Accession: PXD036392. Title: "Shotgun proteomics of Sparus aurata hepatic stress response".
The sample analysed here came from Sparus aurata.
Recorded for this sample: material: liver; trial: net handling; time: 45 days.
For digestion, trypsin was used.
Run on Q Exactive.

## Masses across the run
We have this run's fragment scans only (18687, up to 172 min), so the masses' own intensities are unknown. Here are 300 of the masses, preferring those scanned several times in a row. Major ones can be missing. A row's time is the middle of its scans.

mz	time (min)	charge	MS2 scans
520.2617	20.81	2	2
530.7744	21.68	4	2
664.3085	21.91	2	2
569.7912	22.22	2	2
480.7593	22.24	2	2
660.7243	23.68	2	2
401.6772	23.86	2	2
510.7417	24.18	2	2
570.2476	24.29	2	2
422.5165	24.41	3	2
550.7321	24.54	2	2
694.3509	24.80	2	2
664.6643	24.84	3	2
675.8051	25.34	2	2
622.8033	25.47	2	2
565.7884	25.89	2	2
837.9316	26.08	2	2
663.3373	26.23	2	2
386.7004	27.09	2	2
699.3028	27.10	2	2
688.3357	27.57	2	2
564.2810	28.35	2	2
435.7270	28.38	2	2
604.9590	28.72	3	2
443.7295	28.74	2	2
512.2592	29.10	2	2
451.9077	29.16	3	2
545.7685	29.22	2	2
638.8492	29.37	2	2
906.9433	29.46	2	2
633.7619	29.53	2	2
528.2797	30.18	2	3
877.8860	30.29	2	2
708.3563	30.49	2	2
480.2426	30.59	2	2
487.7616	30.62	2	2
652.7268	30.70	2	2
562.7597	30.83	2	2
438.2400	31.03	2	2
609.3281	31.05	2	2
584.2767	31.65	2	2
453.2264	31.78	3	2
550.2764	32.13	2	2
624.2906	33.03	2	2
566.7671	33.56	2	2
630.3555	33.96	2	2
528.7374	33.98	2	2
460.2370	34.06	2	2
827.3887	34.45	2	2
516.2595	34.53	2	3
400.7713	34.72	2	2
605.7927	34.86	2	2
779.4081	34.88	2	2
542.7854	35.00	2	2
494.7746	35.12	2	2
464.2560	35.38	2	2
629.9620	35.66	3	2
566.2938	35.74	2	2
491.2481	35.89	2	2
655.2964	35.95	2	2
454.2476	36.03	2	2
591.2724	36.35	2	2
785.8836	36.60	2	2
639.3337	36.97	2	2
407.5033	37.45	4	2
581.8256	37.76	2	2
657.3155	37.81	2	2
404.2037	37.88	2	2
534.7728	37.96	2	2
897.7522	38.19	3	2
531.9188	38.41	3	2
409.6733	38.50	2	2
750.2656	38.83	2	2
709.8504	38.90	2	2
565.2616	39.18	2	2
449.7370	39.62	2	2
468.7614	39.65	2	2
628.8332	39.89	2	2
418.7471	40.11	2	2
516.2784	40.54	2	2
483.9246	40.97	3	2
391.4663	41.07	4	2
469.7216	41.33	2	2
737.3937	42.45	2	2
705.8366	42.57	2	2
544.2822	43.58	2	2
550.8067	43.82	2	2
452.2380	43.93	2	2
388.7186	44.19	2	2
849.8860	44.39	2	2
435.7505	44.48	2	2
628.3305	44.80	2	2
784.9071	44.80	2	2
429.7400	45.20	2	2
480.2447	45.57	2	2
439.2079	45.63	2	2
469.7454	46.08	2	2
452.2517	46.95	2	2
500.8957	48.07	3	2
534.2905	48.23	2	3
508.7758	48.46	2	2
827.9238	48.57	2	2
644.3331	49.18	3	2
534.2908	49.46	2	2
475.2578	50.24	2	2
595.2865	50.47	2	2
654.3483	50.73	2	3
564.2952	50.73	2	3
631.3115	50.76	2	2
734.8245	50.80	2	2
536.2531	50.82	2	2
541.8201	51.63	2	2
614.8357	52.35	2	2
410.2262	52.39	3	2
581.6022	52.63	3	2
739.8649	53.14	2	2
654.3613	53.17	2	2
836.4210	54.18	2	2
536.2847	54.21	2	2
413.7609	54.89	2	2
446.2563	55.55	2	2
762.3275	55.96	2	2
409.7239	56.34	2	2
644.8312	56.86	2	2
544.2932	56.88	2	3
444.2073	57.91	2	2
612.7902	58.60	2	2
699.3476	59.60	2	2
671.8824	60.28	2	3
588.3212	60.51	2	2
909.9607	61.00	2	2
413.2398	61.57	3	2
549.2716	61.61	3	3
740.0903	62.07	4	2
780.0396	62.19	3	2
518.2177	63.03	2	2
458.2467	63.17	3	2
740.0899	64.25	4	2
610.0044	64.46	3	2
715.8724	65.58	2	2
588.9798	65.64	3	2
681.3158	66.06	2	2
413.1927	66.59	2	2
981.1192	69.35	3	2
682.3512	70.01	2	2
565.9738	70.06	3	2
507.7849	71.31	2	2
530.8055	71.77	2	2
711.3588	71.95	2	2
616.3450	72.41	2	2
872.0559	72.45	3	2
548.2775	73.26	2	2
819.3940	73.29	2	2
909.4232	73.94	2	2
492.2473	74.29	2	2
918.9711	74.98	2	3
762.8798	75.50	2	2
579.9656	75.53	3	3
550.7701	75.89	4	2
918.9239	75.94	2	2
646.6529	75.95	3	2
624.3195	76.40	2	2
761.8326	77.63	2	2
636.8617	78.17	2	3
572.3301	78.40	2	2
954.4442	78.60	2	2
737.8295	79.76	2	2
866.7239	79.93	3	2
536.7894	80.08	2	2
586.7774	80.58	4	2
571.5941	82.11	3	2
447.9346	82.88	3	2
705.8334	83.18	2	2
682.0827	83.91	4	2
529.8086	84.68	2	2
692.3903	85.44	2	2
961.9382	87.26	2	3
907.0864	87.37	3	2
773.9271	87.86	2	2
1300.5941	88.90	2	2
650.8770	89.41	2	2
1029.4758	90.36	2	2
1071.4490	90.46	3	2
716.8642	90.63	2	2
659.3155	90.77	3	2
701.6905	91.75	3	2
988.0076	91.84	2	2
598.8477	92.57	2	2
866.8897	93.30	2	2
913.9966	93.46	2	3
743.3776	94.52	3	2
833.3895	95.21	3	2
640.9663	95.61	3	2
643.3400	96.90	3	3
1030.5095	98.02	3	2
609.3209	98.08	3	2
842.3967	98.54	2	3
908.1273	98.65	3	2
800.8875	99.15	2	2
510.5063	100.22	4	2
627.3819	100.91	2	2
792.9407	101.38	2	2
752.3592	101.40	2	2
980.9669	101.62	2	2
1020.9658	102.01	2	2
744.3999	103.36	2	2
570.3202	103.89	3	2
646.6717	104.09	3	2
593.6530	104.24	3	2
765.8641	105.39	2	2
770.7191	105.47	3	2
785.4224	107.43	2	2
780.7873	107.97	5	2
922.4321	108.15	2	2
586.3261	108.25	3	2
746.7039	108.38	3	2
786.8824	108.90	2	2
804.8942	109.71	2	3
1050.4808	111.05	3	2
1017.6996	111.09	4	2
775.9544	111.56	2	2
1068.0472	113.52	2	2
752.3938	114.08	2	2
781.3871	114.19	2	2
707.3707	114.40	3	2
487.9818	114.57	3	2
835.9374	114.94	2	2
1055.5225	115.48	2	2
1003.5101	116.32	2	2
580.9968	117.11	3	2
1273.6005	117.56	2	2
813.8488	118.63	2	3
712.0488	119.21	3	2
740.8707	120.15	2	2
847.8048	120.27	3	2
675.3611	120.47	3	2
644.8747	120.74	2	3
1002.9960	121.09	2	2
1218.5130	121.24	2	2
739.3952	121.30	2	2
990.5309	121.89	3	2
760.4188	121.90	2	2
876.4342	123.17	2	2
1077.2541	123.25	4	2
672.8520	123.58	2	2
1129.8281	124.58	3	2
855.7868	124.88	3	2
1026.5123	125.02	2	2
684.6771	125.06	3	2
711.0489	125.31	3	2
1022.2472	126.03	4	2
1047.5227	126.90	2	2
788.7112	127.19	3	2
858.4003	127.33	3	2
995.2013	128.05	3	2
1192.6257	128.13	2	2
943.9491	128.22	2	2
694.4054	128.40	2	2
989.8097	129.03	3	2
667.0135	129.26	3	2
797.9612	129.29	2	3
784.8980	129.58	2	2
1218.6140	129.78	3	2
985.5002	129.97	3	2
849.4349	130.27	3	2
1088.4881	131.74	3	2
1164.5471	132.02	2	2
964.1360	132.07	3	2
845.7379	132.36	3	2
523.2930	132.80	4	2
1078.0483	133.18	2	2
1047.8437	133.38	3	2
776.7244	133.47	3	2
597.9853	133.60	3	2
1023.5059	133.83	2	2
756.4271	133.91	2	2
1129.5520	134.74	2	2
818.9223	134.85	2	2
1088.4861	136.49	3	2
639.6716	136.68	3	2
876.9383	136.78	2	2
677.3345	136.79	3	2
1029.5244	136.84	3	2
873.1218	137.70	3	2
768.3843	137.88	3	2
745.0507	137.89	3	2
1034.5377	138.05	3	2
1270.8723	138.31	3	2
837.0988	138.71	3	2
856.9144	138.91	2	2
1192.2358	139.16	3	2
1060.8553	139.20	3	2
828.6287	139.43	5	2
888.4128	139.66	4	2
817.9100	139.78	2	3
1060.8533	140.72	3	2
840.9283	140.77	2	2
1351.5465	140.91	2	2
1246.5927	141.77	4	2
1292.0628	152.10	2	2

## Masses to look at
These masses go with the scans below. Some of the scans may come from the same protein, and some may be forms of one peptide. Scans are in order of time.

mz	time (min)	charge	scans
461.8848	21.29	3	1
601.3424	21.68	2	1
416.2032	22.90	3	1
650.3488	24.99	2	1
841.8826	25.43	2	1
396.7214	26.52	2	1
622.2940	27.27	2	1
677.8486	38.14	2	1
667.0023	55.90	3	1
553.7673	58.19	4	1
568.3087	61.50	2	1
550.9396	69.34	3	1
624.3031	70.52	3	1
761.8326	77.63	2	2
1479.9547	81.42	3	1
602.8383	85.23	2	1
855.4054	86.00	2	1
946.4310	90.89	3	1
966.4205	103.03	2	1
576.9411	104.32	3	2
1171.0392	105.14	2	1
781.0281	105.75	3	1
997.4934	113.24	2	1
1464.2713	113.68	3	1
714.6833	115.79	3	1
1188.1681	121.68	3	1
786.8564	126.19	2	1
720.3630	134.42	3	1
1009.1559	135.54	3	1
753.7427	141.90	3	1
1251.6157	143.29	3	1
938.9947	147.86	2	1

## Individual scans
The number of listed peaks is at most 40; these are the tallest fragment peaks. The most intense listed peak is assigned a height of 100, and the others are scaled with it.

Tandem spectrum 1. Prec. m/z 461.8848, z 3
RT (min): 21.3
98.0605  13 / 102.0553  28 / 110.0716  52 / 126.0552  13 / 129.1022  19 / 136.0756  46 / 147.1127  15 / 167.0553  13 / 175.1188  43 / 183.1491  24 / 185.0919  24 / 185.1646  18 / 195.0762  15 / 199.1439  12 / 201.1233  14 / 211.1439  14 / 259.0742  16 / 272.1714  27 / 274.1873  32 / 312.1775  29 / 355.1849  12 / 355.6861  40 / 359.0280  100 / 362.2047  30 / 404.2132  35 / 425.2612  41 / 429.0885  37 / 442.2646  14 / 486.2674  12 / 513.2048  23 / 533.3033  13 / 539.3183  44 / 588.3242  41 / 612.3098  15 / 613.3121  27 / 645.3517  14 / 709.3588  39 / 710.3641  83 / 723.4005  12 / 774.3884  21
Matched peaks:
- 175.1188: y1
- 312.1775: y2
- 425.2612: y3
- 588.3242: y4
- 774.3884: y6
- 513.2048: b6
- 102.0553: E immonium
- 110.0716: H immonium
- 136.0756: Y immonium
Leading candidate: SSHGGSPGEYLHR
Confidence in the match: confident
Other possibilities: none found
Source protein: Carnitine O-palmitoyltransferase 2, mitochondrial (CPT2, A0A671UYL3)

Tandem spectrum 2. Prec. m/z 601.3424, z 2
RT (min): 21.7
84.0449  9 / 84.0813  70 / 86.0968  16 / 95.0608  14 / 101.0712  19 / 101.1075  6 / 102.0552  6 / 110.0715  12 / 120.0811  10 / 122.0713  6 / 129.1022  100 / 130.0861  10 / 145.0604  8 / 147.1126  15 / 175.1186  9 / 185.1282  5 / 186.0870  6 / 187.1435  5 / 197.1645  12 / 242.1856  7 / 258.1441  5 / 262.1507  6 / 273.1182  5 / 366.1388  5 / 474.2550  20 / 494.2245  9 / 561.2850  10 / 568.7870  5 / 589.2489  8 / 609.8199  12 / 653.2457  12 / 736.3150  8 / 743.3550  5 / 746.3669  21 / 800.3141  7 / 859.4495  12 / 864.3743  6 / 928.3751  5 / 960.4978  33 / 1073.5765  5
Matched peaks:
- 147.1126: y1
- 474.2550: y4
- 561.2850: y5
- 746.3669: y7
- 859.4495: y8
- 960.4978: y9
- 1073.5765: y10
- 242.1856: b2
- 129.1022: y1-18
- 130.0861: y1-17
- 258.1441: y2-18
- 101.1075: a1
- 273.1182: int GQS
- 84.0449: E-18 immonium
- 84.0813: K-17 immonium
- 86.0968: L/I immonium
- 101.0712: Q immonium
- 102.0552: E immonium
Leading candidate: KITIGQSPTEK
Confidence in the match: confident
Other possibilities: none found
Source protein: C-1-tetrahydrofolate synthase, cytoplasmic (MTHFD1, A0A671XDP2)

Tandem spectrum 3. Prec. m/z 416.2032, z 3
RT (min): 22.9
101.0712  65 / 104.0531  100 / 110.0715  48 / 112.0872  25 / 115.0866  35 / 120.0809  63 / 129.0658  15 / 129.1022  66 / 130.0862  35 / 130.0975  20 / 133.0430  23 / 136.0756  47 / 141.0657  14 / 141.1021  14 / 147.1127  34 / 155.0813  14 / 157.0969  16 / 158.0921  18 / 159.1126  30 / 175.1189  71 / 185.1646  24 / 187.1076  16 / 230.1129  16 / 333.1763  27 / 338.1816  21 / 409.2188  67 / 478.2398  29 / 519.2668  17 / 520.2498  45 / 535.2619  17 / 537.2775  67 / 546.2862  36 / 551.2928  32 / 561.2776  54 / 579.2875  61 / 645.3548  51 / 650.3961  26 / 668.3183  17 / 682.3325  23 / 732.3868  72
Matched peaks:
- 175.1189: y1
- 338.1816: y2
- 409.2188: y3
- 537.2775: y4
- 668.3183: y5
- 478.2398: b4
- 579.2875: b5
- 158.0921: y1-17
- 519.2668: y4-18
- 520.2498: y4-17
- 561.2776: b5-18
- 551.2928: a5
- 101.0712: Q immonium
- 104.0531: M immonium
- 112.0872: R-17 immonium
- 136.0756: Y immonium
Leading candidate: RYTGTMQAYR
Confidence in the match: confident
Other possibilities: none found
Source protein: Dicarboxylate carrier UCP2 (UCP1, A0A671VW90)
Apparently also in the isolation window: VSVNVGEK/2 at m/z 416.23, with y1 147.1127, b2 187.1076, y3 333.1763, y5 546.2862, y6 645.3548, y7 732.3868

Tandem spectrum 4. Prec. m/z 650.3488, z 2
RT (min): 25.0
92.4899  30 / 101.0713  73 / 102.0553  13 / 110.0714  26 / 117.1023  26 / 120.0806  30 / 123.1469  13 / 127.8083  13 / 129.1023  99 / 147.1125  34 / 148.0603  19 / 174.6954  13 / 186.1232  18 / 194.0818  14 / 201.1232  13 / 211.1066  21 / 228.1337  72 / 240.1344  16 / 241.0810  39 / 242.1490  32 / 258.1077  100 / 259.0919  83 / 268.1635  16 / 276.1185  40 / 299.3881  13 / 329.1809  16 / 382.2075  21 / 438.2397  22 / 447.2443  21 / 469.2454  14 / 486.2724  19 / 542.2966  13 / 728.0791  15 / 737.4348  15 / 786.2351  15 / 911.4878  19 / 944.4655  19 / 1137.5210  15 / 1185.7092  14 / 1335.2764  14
Matched peaks:
- 148.0603: y1
- 276.1185: y2
- 944.4655: y9
- 228.1337: b2
- 737.4348: b7
- 911.4878: b9
- 258.1077: y2-18
- 259.0919: y2-17
- 211.1066: b2-17
- 447.2443: b9-18(2+)
- 268.1635: int PVA
- 329.1809: int SLQ
- 382.2075: int PVAN
- 101.0713: Q immonium
- 102.0553: E immonium
Leading candidate: VQKPVANSSLQE
Confidence in the match: confident
Other possibilities: none found
Source protein: Nicotinate-nucleotide pyrophosphorylase [carboxylating] (QPRT, A0A671TKI3)

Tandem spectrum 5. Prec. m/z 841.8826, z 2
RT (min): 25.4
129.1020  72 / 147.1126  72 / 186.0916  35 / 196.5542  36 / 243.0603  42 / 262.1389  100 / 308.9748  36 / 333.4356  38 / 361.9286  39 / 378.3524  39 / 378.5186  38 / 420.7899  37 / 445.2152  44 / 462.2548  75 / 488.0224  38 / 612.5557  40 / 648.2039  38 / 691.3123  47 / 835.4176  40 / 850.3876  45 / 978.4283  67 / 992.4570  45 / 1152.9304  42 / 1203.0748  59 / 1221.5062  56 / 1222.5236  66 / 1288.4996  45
Matched peaks:
- 147.1126: y1
- 262.1389: y2
- 462.2548: y4
- 992.4570: y9
- 691.3123: b7
- 978.4283: b10
- 1221.5062: b12
- 129.1020: y1-18
Leading candidate: RFGSGGESAEQDSLDK
Confidence in the match: probable
Other possibilities: none found
Source protein: Glutamate receptor (si:ch211-251b21.1, A0A671XX64)

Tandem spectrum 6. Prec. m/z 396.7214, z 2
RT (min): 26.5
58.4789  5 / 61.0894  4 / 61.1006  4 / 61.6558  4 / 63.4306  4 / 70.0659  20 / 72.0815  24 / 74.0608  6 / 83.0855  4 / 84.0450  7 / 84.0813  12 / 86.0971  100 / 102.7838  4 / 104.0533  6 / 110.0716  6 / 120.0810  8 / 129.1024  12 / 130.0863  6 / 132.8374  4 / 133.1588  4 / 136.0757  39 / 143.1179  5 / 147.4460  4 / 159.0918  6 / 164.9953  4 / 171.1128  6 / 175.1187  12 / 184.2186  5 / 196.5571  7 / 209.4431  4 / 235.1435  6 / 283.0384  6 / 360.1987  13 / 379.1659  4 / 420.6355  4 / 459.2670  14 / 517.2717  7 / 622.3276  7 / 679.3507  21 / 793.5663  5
Matched peaks:
- 175.1187: y1
- 360.1987: y3
- 459.2670: y4
- 622.3276: y5
- 679.3507: y6
- 171.1128: b2
- 143.1179: a2
- 72.0815: V immonium
- 86.0971: L/I immonium
- 136.0757: Y immonium
Leading candidate: LGYVNAR
Confidence in the match: confident
Other possibilities: none found
Source protein: Thiosulfate sulfurtransferase like domain containing 1 (tstd1, A0A671WG43)

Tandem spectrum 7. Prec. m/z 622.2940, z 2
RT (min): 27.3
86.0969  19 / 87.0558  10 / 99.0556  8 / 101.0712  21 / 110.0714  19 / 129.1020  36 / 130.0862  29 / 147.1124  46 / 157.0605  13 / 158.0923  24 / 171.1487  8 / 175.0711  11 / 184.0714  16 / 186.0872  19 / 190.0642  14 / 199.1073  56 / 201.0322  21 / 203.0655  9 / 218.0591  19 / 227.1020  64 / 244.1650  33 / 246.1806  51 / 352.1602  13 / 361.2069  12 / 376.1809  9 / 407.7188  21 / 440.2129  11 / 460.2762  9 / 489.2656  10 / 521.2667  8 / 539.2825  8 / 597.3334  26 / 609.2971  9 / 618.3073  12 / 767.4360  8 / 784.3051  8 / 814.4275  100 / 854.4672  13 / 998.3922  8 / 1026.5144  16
Matched peaks:
- 147.1124: y1
- 246.1806: y2
- 361.2069: y3
- 460.2762: y4
- 597.3334: y5
- 767.4360: y7
- 854.4672: y8
- 1026.5144: y10
- 218.0591: b2
- 784.3051: b8
- 998.3922: b10
- 129.1020: y1-18
- 130.0862: y1-17
- 190.0642: a2
- 352.1602: int HVD
- 86.0969: L/I immonium
- 110.0714: H immonium
Leading candidate: GC(+57.02)GDSGIHVDVK
Confidence in the match: probable
Other possibilities: none found
Source protein: Arsenite methyltransferase (AS3MT, A0A671TYC6)

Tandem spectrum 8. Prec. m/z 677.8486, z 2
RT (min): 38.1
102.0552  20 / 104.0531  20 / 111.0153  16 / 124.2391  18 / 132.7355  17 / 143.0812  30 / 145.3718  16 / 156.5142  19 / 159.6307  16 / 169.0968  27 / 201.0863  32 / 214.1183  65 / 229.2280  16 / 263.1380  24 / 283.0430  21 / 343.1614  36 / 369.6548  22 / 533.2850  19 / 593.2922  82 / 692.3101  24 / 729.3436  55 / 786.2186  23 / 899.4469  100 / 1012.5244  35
Matched peaks:
- 729.3436: y6
- 899.4469: y8
- 1012.5244: y9
- 143.0812: b2
- 214.1183: b3
- 343.1614: b4
- 201.0863: int AE
- 102.0552: E immonium
- 104.0531: M immonium
Leading candidate: AAAEIGINATHMR
Confidence in the match: probable
Other possibilities: none found
Source protein: C-1-tetrahydrofolate synthase, cytoplasmic (MTHFD1, A0A671XDP2)

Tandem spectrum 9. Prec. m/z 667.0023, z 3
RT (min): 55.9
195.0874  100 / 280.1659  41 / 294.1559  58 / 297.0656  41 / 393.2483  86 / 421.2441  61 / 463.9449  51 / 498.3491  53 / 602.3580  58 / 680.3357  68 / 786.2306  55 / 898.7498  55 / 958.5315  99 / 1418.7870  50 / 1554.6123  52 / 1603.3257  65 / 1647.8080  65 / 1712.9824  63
Matched peaks:
- 602.3580: y5
- 958.5315: y8
- 195.0874: b2
- 294.1559: b3
- 680.3357: b7
Leading candidate: GHVTGIDMTEDQLEVARK
Confidence in the match: probable
Other possibilities: none found
Source protein: Arsenite methyltransferase (AS3MT, A0A671TYC6)

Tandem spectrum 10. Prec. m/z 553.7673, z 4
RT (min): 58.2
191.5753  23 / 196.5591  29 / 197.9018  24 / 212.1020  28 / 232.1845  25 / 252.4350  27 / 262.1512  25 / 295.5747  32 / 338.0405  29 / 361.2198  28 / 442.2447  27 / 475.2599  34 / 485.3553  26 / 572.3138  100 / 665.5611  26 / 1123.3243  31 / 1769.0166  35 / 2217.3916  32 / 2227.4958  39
Matched peaks:
- 262.1512: y2
- 361.2198: y3
- 475.2599: y4
- 572.3138: y5
Leading candidate: KLEDIC(+57.02)PSTHNMDVPNVSR
Confidence in the match: possible
Other possibilities: none found
Source protein: Eukaryotic translation initiation factor 5A (eif5a2, A0A671YVD4), if the peptide is right

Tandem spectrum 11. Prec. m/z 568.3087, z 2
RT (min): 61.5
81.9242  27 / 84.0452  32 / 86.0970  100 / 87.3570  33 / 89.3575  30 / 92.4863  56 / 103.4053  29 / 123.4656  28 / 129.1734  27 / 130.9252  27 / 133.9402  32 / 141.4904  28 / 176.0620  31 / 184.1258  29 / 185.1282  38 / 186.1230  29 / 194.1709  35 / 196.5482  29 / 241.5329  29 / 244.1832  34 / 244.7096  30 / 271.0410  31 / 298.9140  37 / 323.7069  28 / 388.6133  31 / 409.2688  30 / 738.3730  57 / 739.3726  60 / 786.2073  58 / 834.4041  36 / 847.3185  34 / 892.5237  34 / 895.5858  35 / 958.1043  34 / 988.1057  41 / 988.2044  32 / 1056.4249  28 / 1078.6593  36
Matched peaks:
- 738.3730: y6
- 185.1282: b2
- 86.0970: L/I immonium
Leading candidate: LANVTAIYDR
Confidence in the match: possible
Other possibilities: none found
Source protein: Pre-mRNA-processing factor 39 (PRPF39, A0A671YNW2), if the peptide is right

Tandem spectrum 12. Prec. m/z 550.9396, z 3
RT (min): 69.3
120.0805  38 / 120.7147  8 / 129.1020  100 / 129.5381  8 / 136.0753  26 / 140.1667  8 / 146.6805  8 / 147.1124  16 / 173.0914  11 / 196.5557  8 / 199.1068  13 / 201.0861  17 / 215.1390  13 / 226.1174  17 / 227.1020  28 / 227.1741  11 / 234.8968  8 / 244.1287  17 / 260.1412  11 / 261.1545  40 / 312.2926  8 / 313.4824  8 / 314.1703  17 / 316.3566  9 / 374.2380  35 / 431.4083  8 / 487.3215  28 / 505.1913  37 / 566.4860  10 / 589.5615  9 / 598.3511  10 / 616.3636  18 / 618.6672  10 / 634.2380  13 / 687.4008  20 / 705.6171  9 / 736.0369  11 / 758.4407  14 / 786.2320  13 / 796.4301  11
Matched peaks:
- 147.1124: y1
- 261.1545: y2
- 374.2380: y3
- 487.3215: y4
- 616.3636: y5
- 687.4008: y6
- 758.4407: y7
- 260.1412: b2
- 129.1020: y1-18
- 244.1287: y2-17
- 598.3511: y5-18
- 314.1703: int AEI
- 505.1913: int PEYD
- 136.0753: Y immonium
Leading candidate: MKPEYDEAAEILNK
Confidence in the match: confident
Other possibilities: none found
Source protein: Protein disulfide-isomerase A5 (PDIA5, A0A671XHK1)

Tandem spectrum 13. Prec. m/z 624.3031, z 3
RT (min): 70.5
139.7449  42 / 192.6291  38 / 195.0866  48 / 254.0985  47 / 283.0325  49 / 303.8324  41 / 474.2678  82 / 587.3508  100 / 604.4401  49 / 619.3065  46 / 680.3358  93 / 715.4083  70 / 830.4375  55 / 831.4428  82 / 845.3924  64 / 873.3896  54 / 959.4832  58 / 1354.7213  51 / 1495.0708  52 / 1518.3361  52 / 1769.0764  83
Relative to scan 9, this peptide measures about 128.10 Da lighter. Shared peaks include scan 9's b2 and b7. Shifted by that mass: that scan's y5 to 474.2678 (y4 here), y8 to 830.4375 (y7 here).
Matched peaks:
- 474.2678: y4
- 587.3508: y5
- 715.4083: y6
- 830.4375: y7
- 959.4832: y8
- 195.0866: b2
- 680.3358: b7
Leading candidate: GHVTGIDMTEDQLEVAR
Confidence in the match: probable
Other possibilities: none found
Source protein: Arsenite methyltransferase (AS3MT, A0A671TYC6)

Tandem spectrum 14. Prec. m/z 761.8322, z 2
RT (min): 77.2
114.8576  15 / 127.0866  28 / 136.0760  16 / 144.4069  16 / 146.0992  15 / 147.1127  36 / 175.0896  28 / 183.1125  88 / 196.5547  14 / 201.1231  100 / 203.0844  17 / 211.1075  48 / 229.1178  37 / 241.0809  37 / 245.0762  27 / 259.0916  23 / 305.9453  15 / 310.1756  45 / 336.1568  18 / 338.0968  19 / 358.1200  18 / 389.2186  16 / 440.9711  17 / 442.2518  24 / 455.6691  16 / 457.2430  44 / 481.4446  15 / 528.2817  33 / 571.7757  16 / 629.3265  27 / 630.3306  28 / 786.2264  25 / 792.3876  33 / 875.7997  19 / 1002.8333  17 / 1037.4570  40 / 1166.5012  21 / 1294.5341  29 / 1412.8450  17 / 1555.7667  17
Matched peaks:
- 147.1127: y1
- 310.1756: y2
- 457.2430: y3
- 528.2817: y4
- 629.3265: y5
- 792.3876: y6
- 1294.5341: y10
- 229.1178: b2
- 211.1075: b2-18
- 201.1231: a2
- 241.0809: int EE-18
- 245.0762: int ED
- 259.0916: int EE
- 336.1568: int YTA
- 136.0760: Y immonium
Leading candidate: EVEEDEYTAFYK
Confidence in the match: confident
Other possibilities: none found
Source protein: Endoplasmin (HSP90B1, A0A671XH81)

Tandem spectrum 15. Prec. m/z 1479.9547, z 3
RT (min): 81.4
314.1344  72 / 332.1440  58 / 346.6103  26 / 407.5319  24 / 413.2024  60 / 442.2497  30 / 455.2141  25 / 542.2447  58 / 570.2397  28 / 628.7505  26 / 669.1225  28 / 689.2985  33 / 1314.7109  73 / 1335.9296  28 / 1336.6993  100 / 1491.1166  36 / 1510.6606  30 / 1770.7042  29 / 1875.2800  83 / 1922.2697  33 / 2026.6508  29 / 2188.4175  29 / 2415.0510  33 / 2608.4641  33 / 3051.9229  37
Matched peaks:
- 1875.2800: y32(2+)
- 332.1440: b3
- 689.2985: b6
- 314.1344: b3-18
- 413.2024: b4-18
- 542.2447: b5-18
- 455.2141: int VEEP
- 570.2397: int PIDED
Leading candidate: TETVEEPIDEDAEATEEPEKETDEEEAEVEEEEEDKEK
Confidence in the match: possible
Other possibilities: none found
Source protein: Endoplasmin (HSP90B1, A0A671XH81), if the peptide is right

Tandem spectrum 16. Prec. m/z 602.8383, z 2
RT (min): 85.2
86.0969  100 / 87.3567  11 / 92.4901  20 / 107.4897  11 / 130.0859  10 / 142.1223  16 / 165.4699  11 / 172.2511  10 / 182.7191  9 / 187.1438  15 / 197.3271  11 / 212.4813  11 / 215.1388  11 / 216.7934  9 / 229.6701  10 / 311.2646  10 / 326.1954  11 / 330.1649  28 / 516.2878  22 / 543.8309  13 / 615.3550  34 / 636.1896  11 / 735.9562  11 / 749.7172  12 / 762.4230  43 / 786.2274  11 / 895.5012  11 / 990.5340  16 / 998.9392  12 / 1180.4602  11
Matched peaks:
- 516.2878: y4
- 615.3550: y5
- 762.4230: y6
- 990.5340: y8
- 215.1388: b2
- 330.1649: b3
- 187.1438: a2
- 86.0969: L/I immonium
Leading candidate: ITDLFVNVQR
Confidence in the match: confident
Other possibilities: none found
Source protein: UDP-glucuronosyltransferase (UGT1A1, A0A671XNX3)

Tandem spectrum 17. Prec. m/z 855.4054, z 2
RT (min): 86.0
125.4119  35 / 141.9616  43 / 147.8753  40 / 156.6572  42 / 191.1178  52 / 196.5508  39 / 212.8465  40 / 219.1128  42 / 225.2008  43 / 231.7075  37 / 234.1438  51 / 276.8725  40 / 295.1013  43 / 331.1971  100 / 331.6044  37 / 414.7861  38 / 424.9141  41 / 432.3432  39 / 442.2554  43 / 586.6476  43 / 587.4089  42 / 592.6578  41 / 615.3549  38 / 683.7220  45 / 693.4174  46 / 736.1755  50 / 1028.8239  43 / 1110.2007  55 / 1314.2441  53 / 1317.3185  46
Matched peaks:
- 234.1438: y2
- 331.1971: y3
- 615.3549: y6
- 219.1128: b2
- 191.1178: a2
Leading candidate: AFDSVDPTFDNAVPSK
Confidence in the match: probable
Other possibilities: none found
Source protein: DnaJ homolog subfamily C member 2 (DNAJC2, A0A671YCL6)

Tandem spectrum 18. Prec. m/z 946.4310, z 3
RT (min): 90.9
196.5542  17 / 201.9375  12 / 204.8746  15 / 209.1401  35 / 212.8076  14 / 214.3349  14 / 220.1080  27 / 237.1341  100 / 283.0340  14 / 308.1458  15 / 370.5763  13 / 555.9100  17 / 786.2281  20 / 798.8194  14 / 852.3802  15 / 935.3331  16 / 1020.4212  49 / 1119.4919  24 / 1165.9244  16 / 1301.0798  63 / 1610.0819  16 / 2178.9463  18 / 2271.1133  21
Matched peaks:
- 1020.4212: y8
- 1119.4919: y9
- 1301.0798: y22(2+)
- 237.1341: b2
- 209.1401: a2
Leading candidate: VHPDVSDRYYGC(+57.02)GLVVPEC(+57.02)LEGC(+57.02)R
Confidence in the match: possible
Other possibilities: none found
Source protein: Arsenite methyltransferase (AS3MT, A0A671TYC6), if the peptide is right

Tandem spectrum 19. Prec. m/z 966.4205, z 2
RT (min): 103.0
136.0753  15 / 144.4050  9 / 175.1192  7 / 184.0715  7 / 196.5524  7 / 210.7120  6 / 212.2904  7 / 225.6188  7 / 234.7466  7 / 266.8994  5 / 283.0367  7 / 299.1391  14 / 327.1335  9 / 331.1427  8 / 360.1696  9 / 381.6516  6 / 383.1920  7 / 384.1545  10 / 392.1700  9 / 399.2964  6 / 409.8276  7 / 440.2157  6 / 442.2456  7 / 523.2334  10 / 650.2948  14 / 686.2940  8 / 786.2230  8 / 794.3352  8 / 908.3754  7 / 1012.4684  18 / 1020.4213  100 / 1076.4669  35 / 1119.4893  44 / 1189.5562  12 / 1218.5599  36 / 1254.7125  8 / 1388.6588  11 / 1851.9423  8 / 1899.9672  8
Matched peaks:
- 175.1192: y1
- 392.1700: y3
- 1020.4213: y8
- 1119.4893: y9
- 1218.5599: y10
- 1388.6588: y12
- 327.1335: b2
- 384.1545: b3
- 299.1391: a2
- 331.1427: int C(+57.02)GL
- 136.0753: Y immonium
Leading candidate: YYGC(+57.02)GLVVPEC(+57.02)LEGC(+57.02)R
Confidence in the match: probable
Other possibilities: none found
Source protein: Arsenite methyltransferase (AS3MT, A0A671TYC6)

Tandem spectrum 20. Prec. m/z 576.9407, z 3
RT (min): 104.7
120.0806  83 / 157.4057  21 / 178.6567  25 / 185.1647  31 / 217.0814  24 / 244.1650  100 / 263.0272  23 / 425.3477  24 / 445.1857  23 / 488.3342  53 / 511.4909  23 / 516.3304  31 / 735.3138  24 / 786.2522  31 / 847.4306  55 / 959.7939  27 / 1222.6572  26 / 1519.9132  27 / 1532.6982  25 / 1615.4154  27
Matched peaks:
- 244.1650: y2
- 735.3138: y6
- 516.3304: b4
- 847.4306: b7
- 120.0806: b2-17(2+)
- 488.3342: a4
- 217.0814: int TD
Leading candidate: RVFITDDFNDMMPK
Confidence in the match: probable
Other possibilities: none found
Source protein: Endoplasmin (HSP90B1, A0A671XH81)

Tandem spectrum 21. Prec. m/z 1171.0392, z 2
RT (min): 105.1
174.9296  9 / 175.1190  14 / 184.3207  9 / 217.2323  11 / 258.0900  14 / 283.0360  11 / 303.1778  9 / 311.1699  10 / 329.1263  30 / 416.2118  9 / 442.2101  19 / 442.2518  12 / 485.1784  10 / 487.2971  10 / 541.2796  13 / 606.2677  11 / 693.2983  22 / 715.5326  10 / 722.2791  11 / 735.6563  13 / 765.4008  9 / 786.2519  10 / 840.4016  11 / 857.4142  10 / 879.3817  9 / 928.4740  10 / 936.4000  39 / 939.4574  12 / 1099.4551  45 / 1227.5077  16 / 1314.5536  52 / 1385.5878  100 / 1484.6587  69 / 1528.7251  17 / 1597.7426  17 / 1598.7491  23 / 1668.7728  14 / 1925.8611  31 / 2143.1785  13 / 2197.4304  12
Matched peaks:
- 175.1190: y1
- 606.2677: y5
- 693.2983: y6
- 879.3817: y7
- 936.4000: y8
- 1099.4551: y9
- 1227.5077: y10
- 1314.5536: y11
- 1385.5878: y12
- 1484.6587: y13
- 1597.7426: y14
- 1668.7728: y15
- 1925.8611: y17
- 416.2118: b4
- 857.4142: b8
- 311.1699: b3-18
- 840.4016: b8-17
- 939.4574: b9-17
- 258.0900: int PC(+57.02)
- 329.1263: int PC(+57.02)A
- 442.2101: int PC(+57.02)AL
- 541.2796: int PC(+57.02)ALV
- 1598.7491: y14+i
Leading candidate: LTNSPC(+57.02)ALVASQYGWSGNMER
Confidence in the match: confident
Other possibilities: none found
Source protein: Endoplasmin (HSP90B1, A0A671XH81)

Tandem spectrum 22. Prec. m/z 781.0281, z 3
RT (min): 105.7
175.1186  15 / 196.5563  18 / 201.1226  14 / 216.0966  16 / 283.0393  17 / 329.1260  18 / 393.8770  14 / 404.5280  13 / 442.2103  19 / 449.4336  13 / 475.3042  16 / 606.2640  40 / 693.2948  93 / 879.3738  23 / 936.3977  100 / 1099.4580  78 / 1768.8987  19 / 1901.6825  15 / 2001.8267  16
The same neutral mass as scan 21, in a different charge state. Shared peaks include that scan's y1, y5, y6, y7, y8 and y9.
Matched peaks:
- 175.1186: y1
- 606.2640: y5
- 693.2948: y6
- 879.3738: y7
- 936.3977: y8
- 1099.4580: y9
- 216.0966: int TN
- 329.1260: int PC(+57.02)A
- 442.2103: int PC(+57.02)AL
Leading candidate: LTNSPC(+57.02)ALVASQYGWSGNMER
Confidence in the match: probable
Other possibilities: none found
Source protein: Endoplasmin (HSP90B1, A0A671XH81)

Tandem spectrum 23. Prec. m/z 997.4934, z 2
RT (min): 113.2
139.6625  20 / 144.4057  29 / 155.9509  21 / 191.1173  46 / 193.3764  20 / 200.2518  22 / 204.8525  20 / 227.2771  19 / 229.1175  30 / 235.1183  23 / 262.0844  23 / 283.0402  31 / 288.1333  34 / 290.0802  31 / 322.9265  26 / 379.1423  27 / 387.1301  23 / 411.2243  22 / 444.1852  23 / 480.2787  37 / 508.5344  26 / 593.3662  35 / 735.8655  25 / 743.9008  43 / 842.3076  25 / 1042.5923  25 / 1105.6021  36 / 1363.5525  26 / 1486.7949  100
Matched peaks:
- 480.2787: y4
- 593.3662: y5
- 1105.6021: y10
- 1486.7949: y14
- 743.9008: y14(2+)
- 379.1423: b3
- 191.1173: a2
- 387.1301: int C(+57.02)EP
Leading candidate: AFC(+57.02)EPGNIQNNGVLSFVK
Confidence in the match: probable
Other possibilities: none found
Source protein: Tyrosine--tRNA ligase (YARS1, A0A671U9T9)

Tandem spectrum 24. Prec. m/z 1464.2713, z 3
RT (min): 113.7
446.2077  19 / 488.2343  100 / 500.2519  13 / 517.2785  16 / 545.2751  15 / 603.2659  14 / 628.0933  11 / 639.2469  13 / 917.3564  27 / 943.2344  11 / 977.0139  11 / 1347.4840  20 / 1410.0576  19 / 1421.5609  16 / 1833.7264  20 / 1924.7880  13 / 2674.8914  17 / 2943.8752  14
Matched peaks:
- 488.2343: y4
- 603.2659: y5
- 1421.5609: y12
- 1833.7264: y16
- 917.3564: y16(2+)
- 446.2077: b4
- 545.2751: b5
- 517.2785: a5
Leading candidate: LSMNVGLDEQIEDEPEEELEEEPAEDDSEDKEDDPEDK
Confidence in the match: possible
Other possibilities: none found
Source protein: Endoplasmin (HSP90B1, A0A671XH81), if the peptide is right

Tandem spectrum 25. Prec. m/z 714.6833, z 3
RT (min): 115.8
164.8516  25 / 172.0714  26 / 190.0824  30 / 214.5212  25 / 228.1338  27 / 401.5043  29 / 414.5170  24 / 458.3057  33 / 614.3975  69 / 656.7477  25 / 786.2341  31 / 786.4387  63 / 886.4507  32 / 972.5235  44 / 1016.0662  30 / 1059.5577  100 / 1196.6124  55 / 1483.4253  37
Matched peaks:
- 458.3057: y4
- 614.3975: y6
- 786.4387: y8
- 972.5235: y9
- 1059.5577: y10
- 1196.6124: y11
- 228.1338: int IN
Leading candidate: DGQAAINFEHSWGDGVAVLR
Confidence in the match: probable
Other possibilities: none found
Source protein: Carnitine O-palmitoyltransferase 2, mitochondrial (CPT2, A0A671UYL3)

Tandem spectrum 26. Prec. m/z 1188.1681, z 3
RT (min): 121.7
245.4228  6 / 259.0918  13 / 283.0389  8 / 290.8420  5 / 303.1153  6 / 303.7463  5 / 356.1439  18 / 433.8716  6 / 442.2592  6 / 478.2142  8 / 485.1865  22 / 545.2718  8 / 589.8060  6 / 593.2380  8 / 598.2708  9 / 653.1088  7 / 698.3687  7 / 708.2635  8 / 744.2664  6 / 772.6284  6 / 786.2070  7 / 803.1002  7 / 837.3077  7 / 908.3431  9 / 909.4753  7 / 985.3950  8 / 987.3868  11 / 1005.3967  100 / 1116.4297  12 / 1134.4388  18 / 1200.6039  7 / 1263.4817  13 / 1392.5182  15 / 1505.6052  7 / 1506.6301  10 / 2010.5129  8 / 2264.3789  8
Matched peaks:
- 478.2142: y4
- 593.2380: y5
- 708.2635: y6
- 837.3077: y7
- 908.3431: y8
- 1005.3967: y9
- 1134.4388: y10
- 1263.4817: y11
- 1392.5182: y12
- 1505.6052: y13
- 545.2718: b5
- 987.3868: y9-18
- 1116.4297: y10-18
- 259.0918: int EE
- 356.1439: int EPE
- 485.1865: int EPEE
- 598.2708: int PEEEL
Leading candidate: LSMNVGLDEQIEDEPEEELEEEPAEDDSEDK
Confidence in the match: probable
Other possibilities: none found
Source protein: Endoplasmin (HSP90B1, A0A671XH81)

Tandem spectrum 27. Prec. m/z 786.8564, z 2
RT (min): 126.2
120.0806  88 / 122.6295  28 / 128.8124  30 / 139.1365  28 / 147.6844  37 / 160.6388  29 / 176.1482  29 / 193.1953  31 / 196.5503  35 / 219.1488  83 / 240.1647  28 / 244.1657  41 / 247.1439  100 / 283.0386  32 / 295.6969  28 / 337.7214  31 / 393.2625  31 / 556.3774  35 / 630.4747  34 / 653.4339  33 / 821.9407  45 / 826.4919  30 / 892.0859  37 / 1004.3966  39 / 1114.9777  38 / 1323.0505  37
Matched peaks:
- 244.1657: y2
- 247.1439: b2
- 219.1488: a2
- 120.0806: F immonium
Leading candidate: VFITDDFNDMMPK
Confidence in the match: possible
Other possibilities: none found
Source protein: Endoplasmin (HSP90B1, A0A671XH81), if the peptide is right

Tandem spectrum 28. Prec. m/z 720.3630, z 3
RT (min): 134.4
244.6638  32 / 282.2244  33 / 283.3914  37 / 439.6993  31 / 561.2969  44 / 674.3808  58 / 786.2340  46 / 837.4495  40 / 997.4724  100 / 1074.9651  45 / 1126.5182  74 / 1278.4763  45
Matched peaks:
- 674.3808: y6
- 1126.5182: b9
- 997.4724: b17-18(2+)
Leading candidate: AFQHDKENRQTETSEPLK selected as M+1
Confidence in the match: unlikely
Other possibilities: none found
Source protein: Hyaluronan-mediated motility receptor (RHAMM) (hmmr, A0A671Z0P9), if the peptide is right

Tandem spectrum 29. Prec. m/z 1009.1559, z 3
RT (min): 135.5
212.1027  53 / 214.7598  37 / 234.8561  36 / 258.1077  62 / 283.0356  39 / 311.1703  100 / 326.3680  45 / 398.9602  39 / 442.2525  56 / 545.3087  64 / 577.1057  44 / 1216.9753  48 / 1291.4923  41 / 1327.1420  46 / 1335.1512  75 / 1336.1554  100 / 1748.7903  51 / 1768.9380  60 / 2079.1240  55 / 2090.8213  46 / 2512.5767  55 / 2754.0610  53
Matched peaks: none
Leading candidate: no reliable match

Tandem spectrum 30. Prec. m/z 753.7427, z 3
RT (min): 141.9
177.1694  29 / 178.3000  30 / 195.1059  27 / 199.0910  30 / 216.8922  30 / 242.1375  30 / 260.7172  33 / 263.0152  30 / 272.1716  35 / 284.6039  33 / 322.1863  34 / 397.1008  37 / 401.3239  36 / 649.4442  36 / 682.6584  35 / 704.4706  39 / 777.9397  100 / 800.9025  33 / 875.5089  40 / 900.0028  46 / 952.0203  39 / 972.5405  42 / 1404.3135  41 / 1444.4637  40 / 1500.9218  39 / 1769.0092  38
Matched peaks:
- 875.5089: y7
- 777.9397: y13(2+)
- 972.5405: y16(2+)
Leading candidate: ESVFLEPPRITDLFVNVQR
Confidence in the match: possible
Other possibilities: none found
Source protein: UDP-glucuronosyltransferase (UGT1A1, A0A671XNX3), if the peptide is right

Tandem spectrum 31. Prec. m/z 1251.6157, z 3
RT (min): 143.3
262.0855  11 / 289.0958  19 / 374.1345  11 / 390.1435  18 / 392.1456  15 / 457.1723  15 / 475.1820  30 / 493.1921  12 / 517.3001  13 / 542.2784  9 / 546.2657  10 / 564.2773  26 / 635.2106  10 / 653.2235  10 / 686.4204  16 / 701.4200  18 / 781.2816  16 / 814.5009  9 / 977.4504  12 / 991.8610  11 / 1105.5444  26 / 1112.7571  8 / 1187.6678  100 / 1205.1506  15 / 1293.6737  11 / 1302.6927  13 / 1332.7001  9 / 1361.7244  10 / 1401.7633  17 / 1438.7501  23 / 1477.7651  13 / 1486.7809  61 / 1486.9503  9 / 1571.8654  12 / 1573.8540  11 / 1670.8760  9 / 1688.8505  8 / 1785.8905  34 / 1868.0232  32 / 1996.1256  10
Matched peaks:
- 517.3001: y4
- 701.4200: y6
- 814.5009: y7
- 1187.6678: y10
- 1302.6927: y11
- 1401.7633: y12
- 1571.8654: y14
- 1868.0232: y17
- 1996.1256: y18
- 1205.1506: y22(2+)
- 1332.7001: y25(2+)
- 1486.7809: y29(2+)
- 392.1456: b3
- 493.1921: b4
- 653.2235: b5
- 781.2816: b6
- 1477.7651: y29-18(2+)
- 374.1345: b3-18
- 475.1820: b4-18
- 635.2106: b5-18
- 262.0855: int TC(+57.02)
- 289.0958: int C(+57.02)Q
- 390.1435: int TC(+57.02)Q
- 542.2784: int PC(+57.02)GVK
Leading candidate: EDFTC(+57.02)QPPGGPSAPC(+57.02)GVKPQAGIVDPFELALQLEK
Confidence in the match: probable
Other possibilities: none found
Source protein: Arsenite methyltransferase (AS3MT, A0A671TYC6)

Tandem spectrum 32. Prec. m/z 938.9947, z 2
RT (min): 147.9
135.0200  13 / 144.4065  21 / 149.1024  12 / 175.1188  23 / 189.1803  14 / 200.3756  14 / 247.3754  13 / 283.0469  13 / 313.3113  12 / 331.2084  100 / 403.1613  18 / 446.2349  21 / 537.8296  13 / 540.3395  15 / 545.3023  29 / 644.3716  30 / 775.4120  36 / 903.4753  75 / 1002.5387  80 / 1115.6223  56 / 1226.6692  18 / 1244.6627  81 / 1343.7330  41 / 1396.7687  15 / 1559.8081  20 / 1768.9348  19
Matched peaks:
- 175.1188: y1
- 331.2084: y3
- 446.2349: y4
- 545.3023: y5
- 644.3716: y6
- 775.4120: y7
- 903.4753: y8
- 1002.5387: y9
- 1115.6223: y10
- 1244.6627: y11
- 1343.7330: y12
- 1559.8081: y14
Leading candidate: LGFSEVELVQMVVDGVR
Confidence in the match: confident
Other possibilities: none found
Source protein: creatine kinase (CKB, A0A671XBG1)

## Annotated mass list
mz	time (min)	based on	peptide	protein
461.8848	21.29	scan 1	SSHGGSPGEYLHR	CPT2
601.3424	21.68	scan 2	KITIGQSPTEK	MTHFD1
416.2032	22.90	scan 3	RYTGTMQAYR	UCP1
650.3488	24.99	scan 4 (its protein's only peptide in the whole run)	VQKPVANSSLQE	QPRT (rests on one peptide)
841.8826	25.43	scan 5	RFGSGGESAEQDSLDK	si:ch211-251b21.1
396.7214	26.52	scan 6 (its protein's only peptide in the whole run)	LGYVNAR	tstd1 (rests on one peptide)
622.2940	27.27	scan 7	GC(+57.02)GDSGIHVDVK	AS3MT
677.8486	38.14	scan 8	AAAEIGINATHMR	MTHFD1
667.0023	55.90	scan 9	GHVTGIDMTEDQLEVARK	AS3MT
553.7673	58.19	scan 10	KLEDIC(+57.02)PSTHNMDVPNVSR (uncertain)	eif5a2, if the peptide is right
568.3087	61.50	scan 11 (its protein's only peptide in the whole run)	LANVTAIYDR (uncertain)	PRPF39, if the peptide is right (rests on one peptide)
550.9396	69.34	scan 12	MKPEYDEAAEILNK	PDIA5
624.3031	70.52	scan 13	GHVTGIDMTEDQLEVAR	AS3MT
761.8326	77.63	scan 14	EVEEDEYTAFYK	HSP90B1
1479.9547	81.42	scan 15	TETVEEPIDEDAEATEEPEKETDEEEAEVEEEEEDKEK (uncertain)	HSP90B1, if the peptide is right
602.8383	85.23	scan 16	ITDLFVNVQR	UGT1A1
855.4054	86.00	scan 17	AFDSVDPTFDNAVPSK	DNAJC2
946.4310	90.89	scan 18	VHPDVSDRYYGC(+57.02)GLVVPEC(+57.02)LEGC(+57.02)R (uncertain)	AS3MT, if the peptide is right
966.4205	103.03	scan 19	YYGC(+57.02)GLVVPEC(+57.02)LEGC(+57.02)R	AS3MT
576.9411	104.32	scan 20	RVFITDDFNDMMPK	HSP90B1
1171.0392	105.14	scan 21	LTNSPC(+57.02)ALVASQYGWSGNMER	HSP90B1
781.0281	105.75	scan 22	LTNSPC(+57.02)ALVASQYGWSGNMER	HSP90B1
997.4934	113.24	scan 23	AFC(+57.02)EPGNIQNNGVLSFVK	YARS1
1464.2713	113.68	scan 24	LSMNVGLDEQIEDEPEEELEEEPAEDDSEDKEDDPEDK (uncertain)	HSP90B1, if the peptide is right
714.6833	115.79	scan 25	DGQAAINFEHSWGDGVAVLR	CPT2
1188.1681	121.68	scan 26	LSMNVGLDEQIEDEPEEELEEEPAEDDSEDK	HSP90B1
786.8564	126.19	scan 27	VFITDDFNDMMPK (uncertain)	HSP90B1, if the peptide is right
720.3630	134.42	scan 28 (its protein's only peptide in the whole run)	AFQHDKENRQTETSEPLK selected as M+1 (only a guess)	hmmr, if the peptide is right (rests on one peptide)
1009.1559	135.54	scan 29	unknown	-
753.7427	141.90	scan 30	ESVFLEPPRITDLFVNVQR (uncertain)	UGT1A1, if the peptide is right
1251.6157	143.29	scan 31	EDFTC(+57.02)QPPGGPSAPC(+57.02)GVKPQAGIVDPFELALQLEK	AS3MT
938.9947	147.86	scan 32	LGFSEVELVQMVVDGVR	CKB

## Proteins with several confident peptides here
- Scans 1 and 25: 2 peptides of Carnitine O-palmitoyltransferase 2, mitochondrial (CPT2, A0A671UYL3). These scans cover residues 35-47 and 373-392 of its 667 residues.
- Scans 2 and 8: 2 peptides of C-1-tetrahydrofolate synthase, cytoplasmic (MTHFD1, A0A671XDP2). These scans cover residues 58-70 and 542-552 of its 934 residues.
- Scans 7, 9, 13, 19 and 31: 5 peptides of Arsenite methyltransferase (AS3MT, A0A671TYC6). These scans cover residues 11-22, 66-81, 104-121 and 322-356 of its 376 residues. Scan 18 may belong here too.
- Scans 14, 20, 21, 22 and 26: 4 peptides of Endoplasmin (HSP90B1, A0A671XH81). These scans cover residues 354-365, 420-433, 645-665 and 750-780 of its 840 residues. Scans 15, 24 and 27 may belong here too.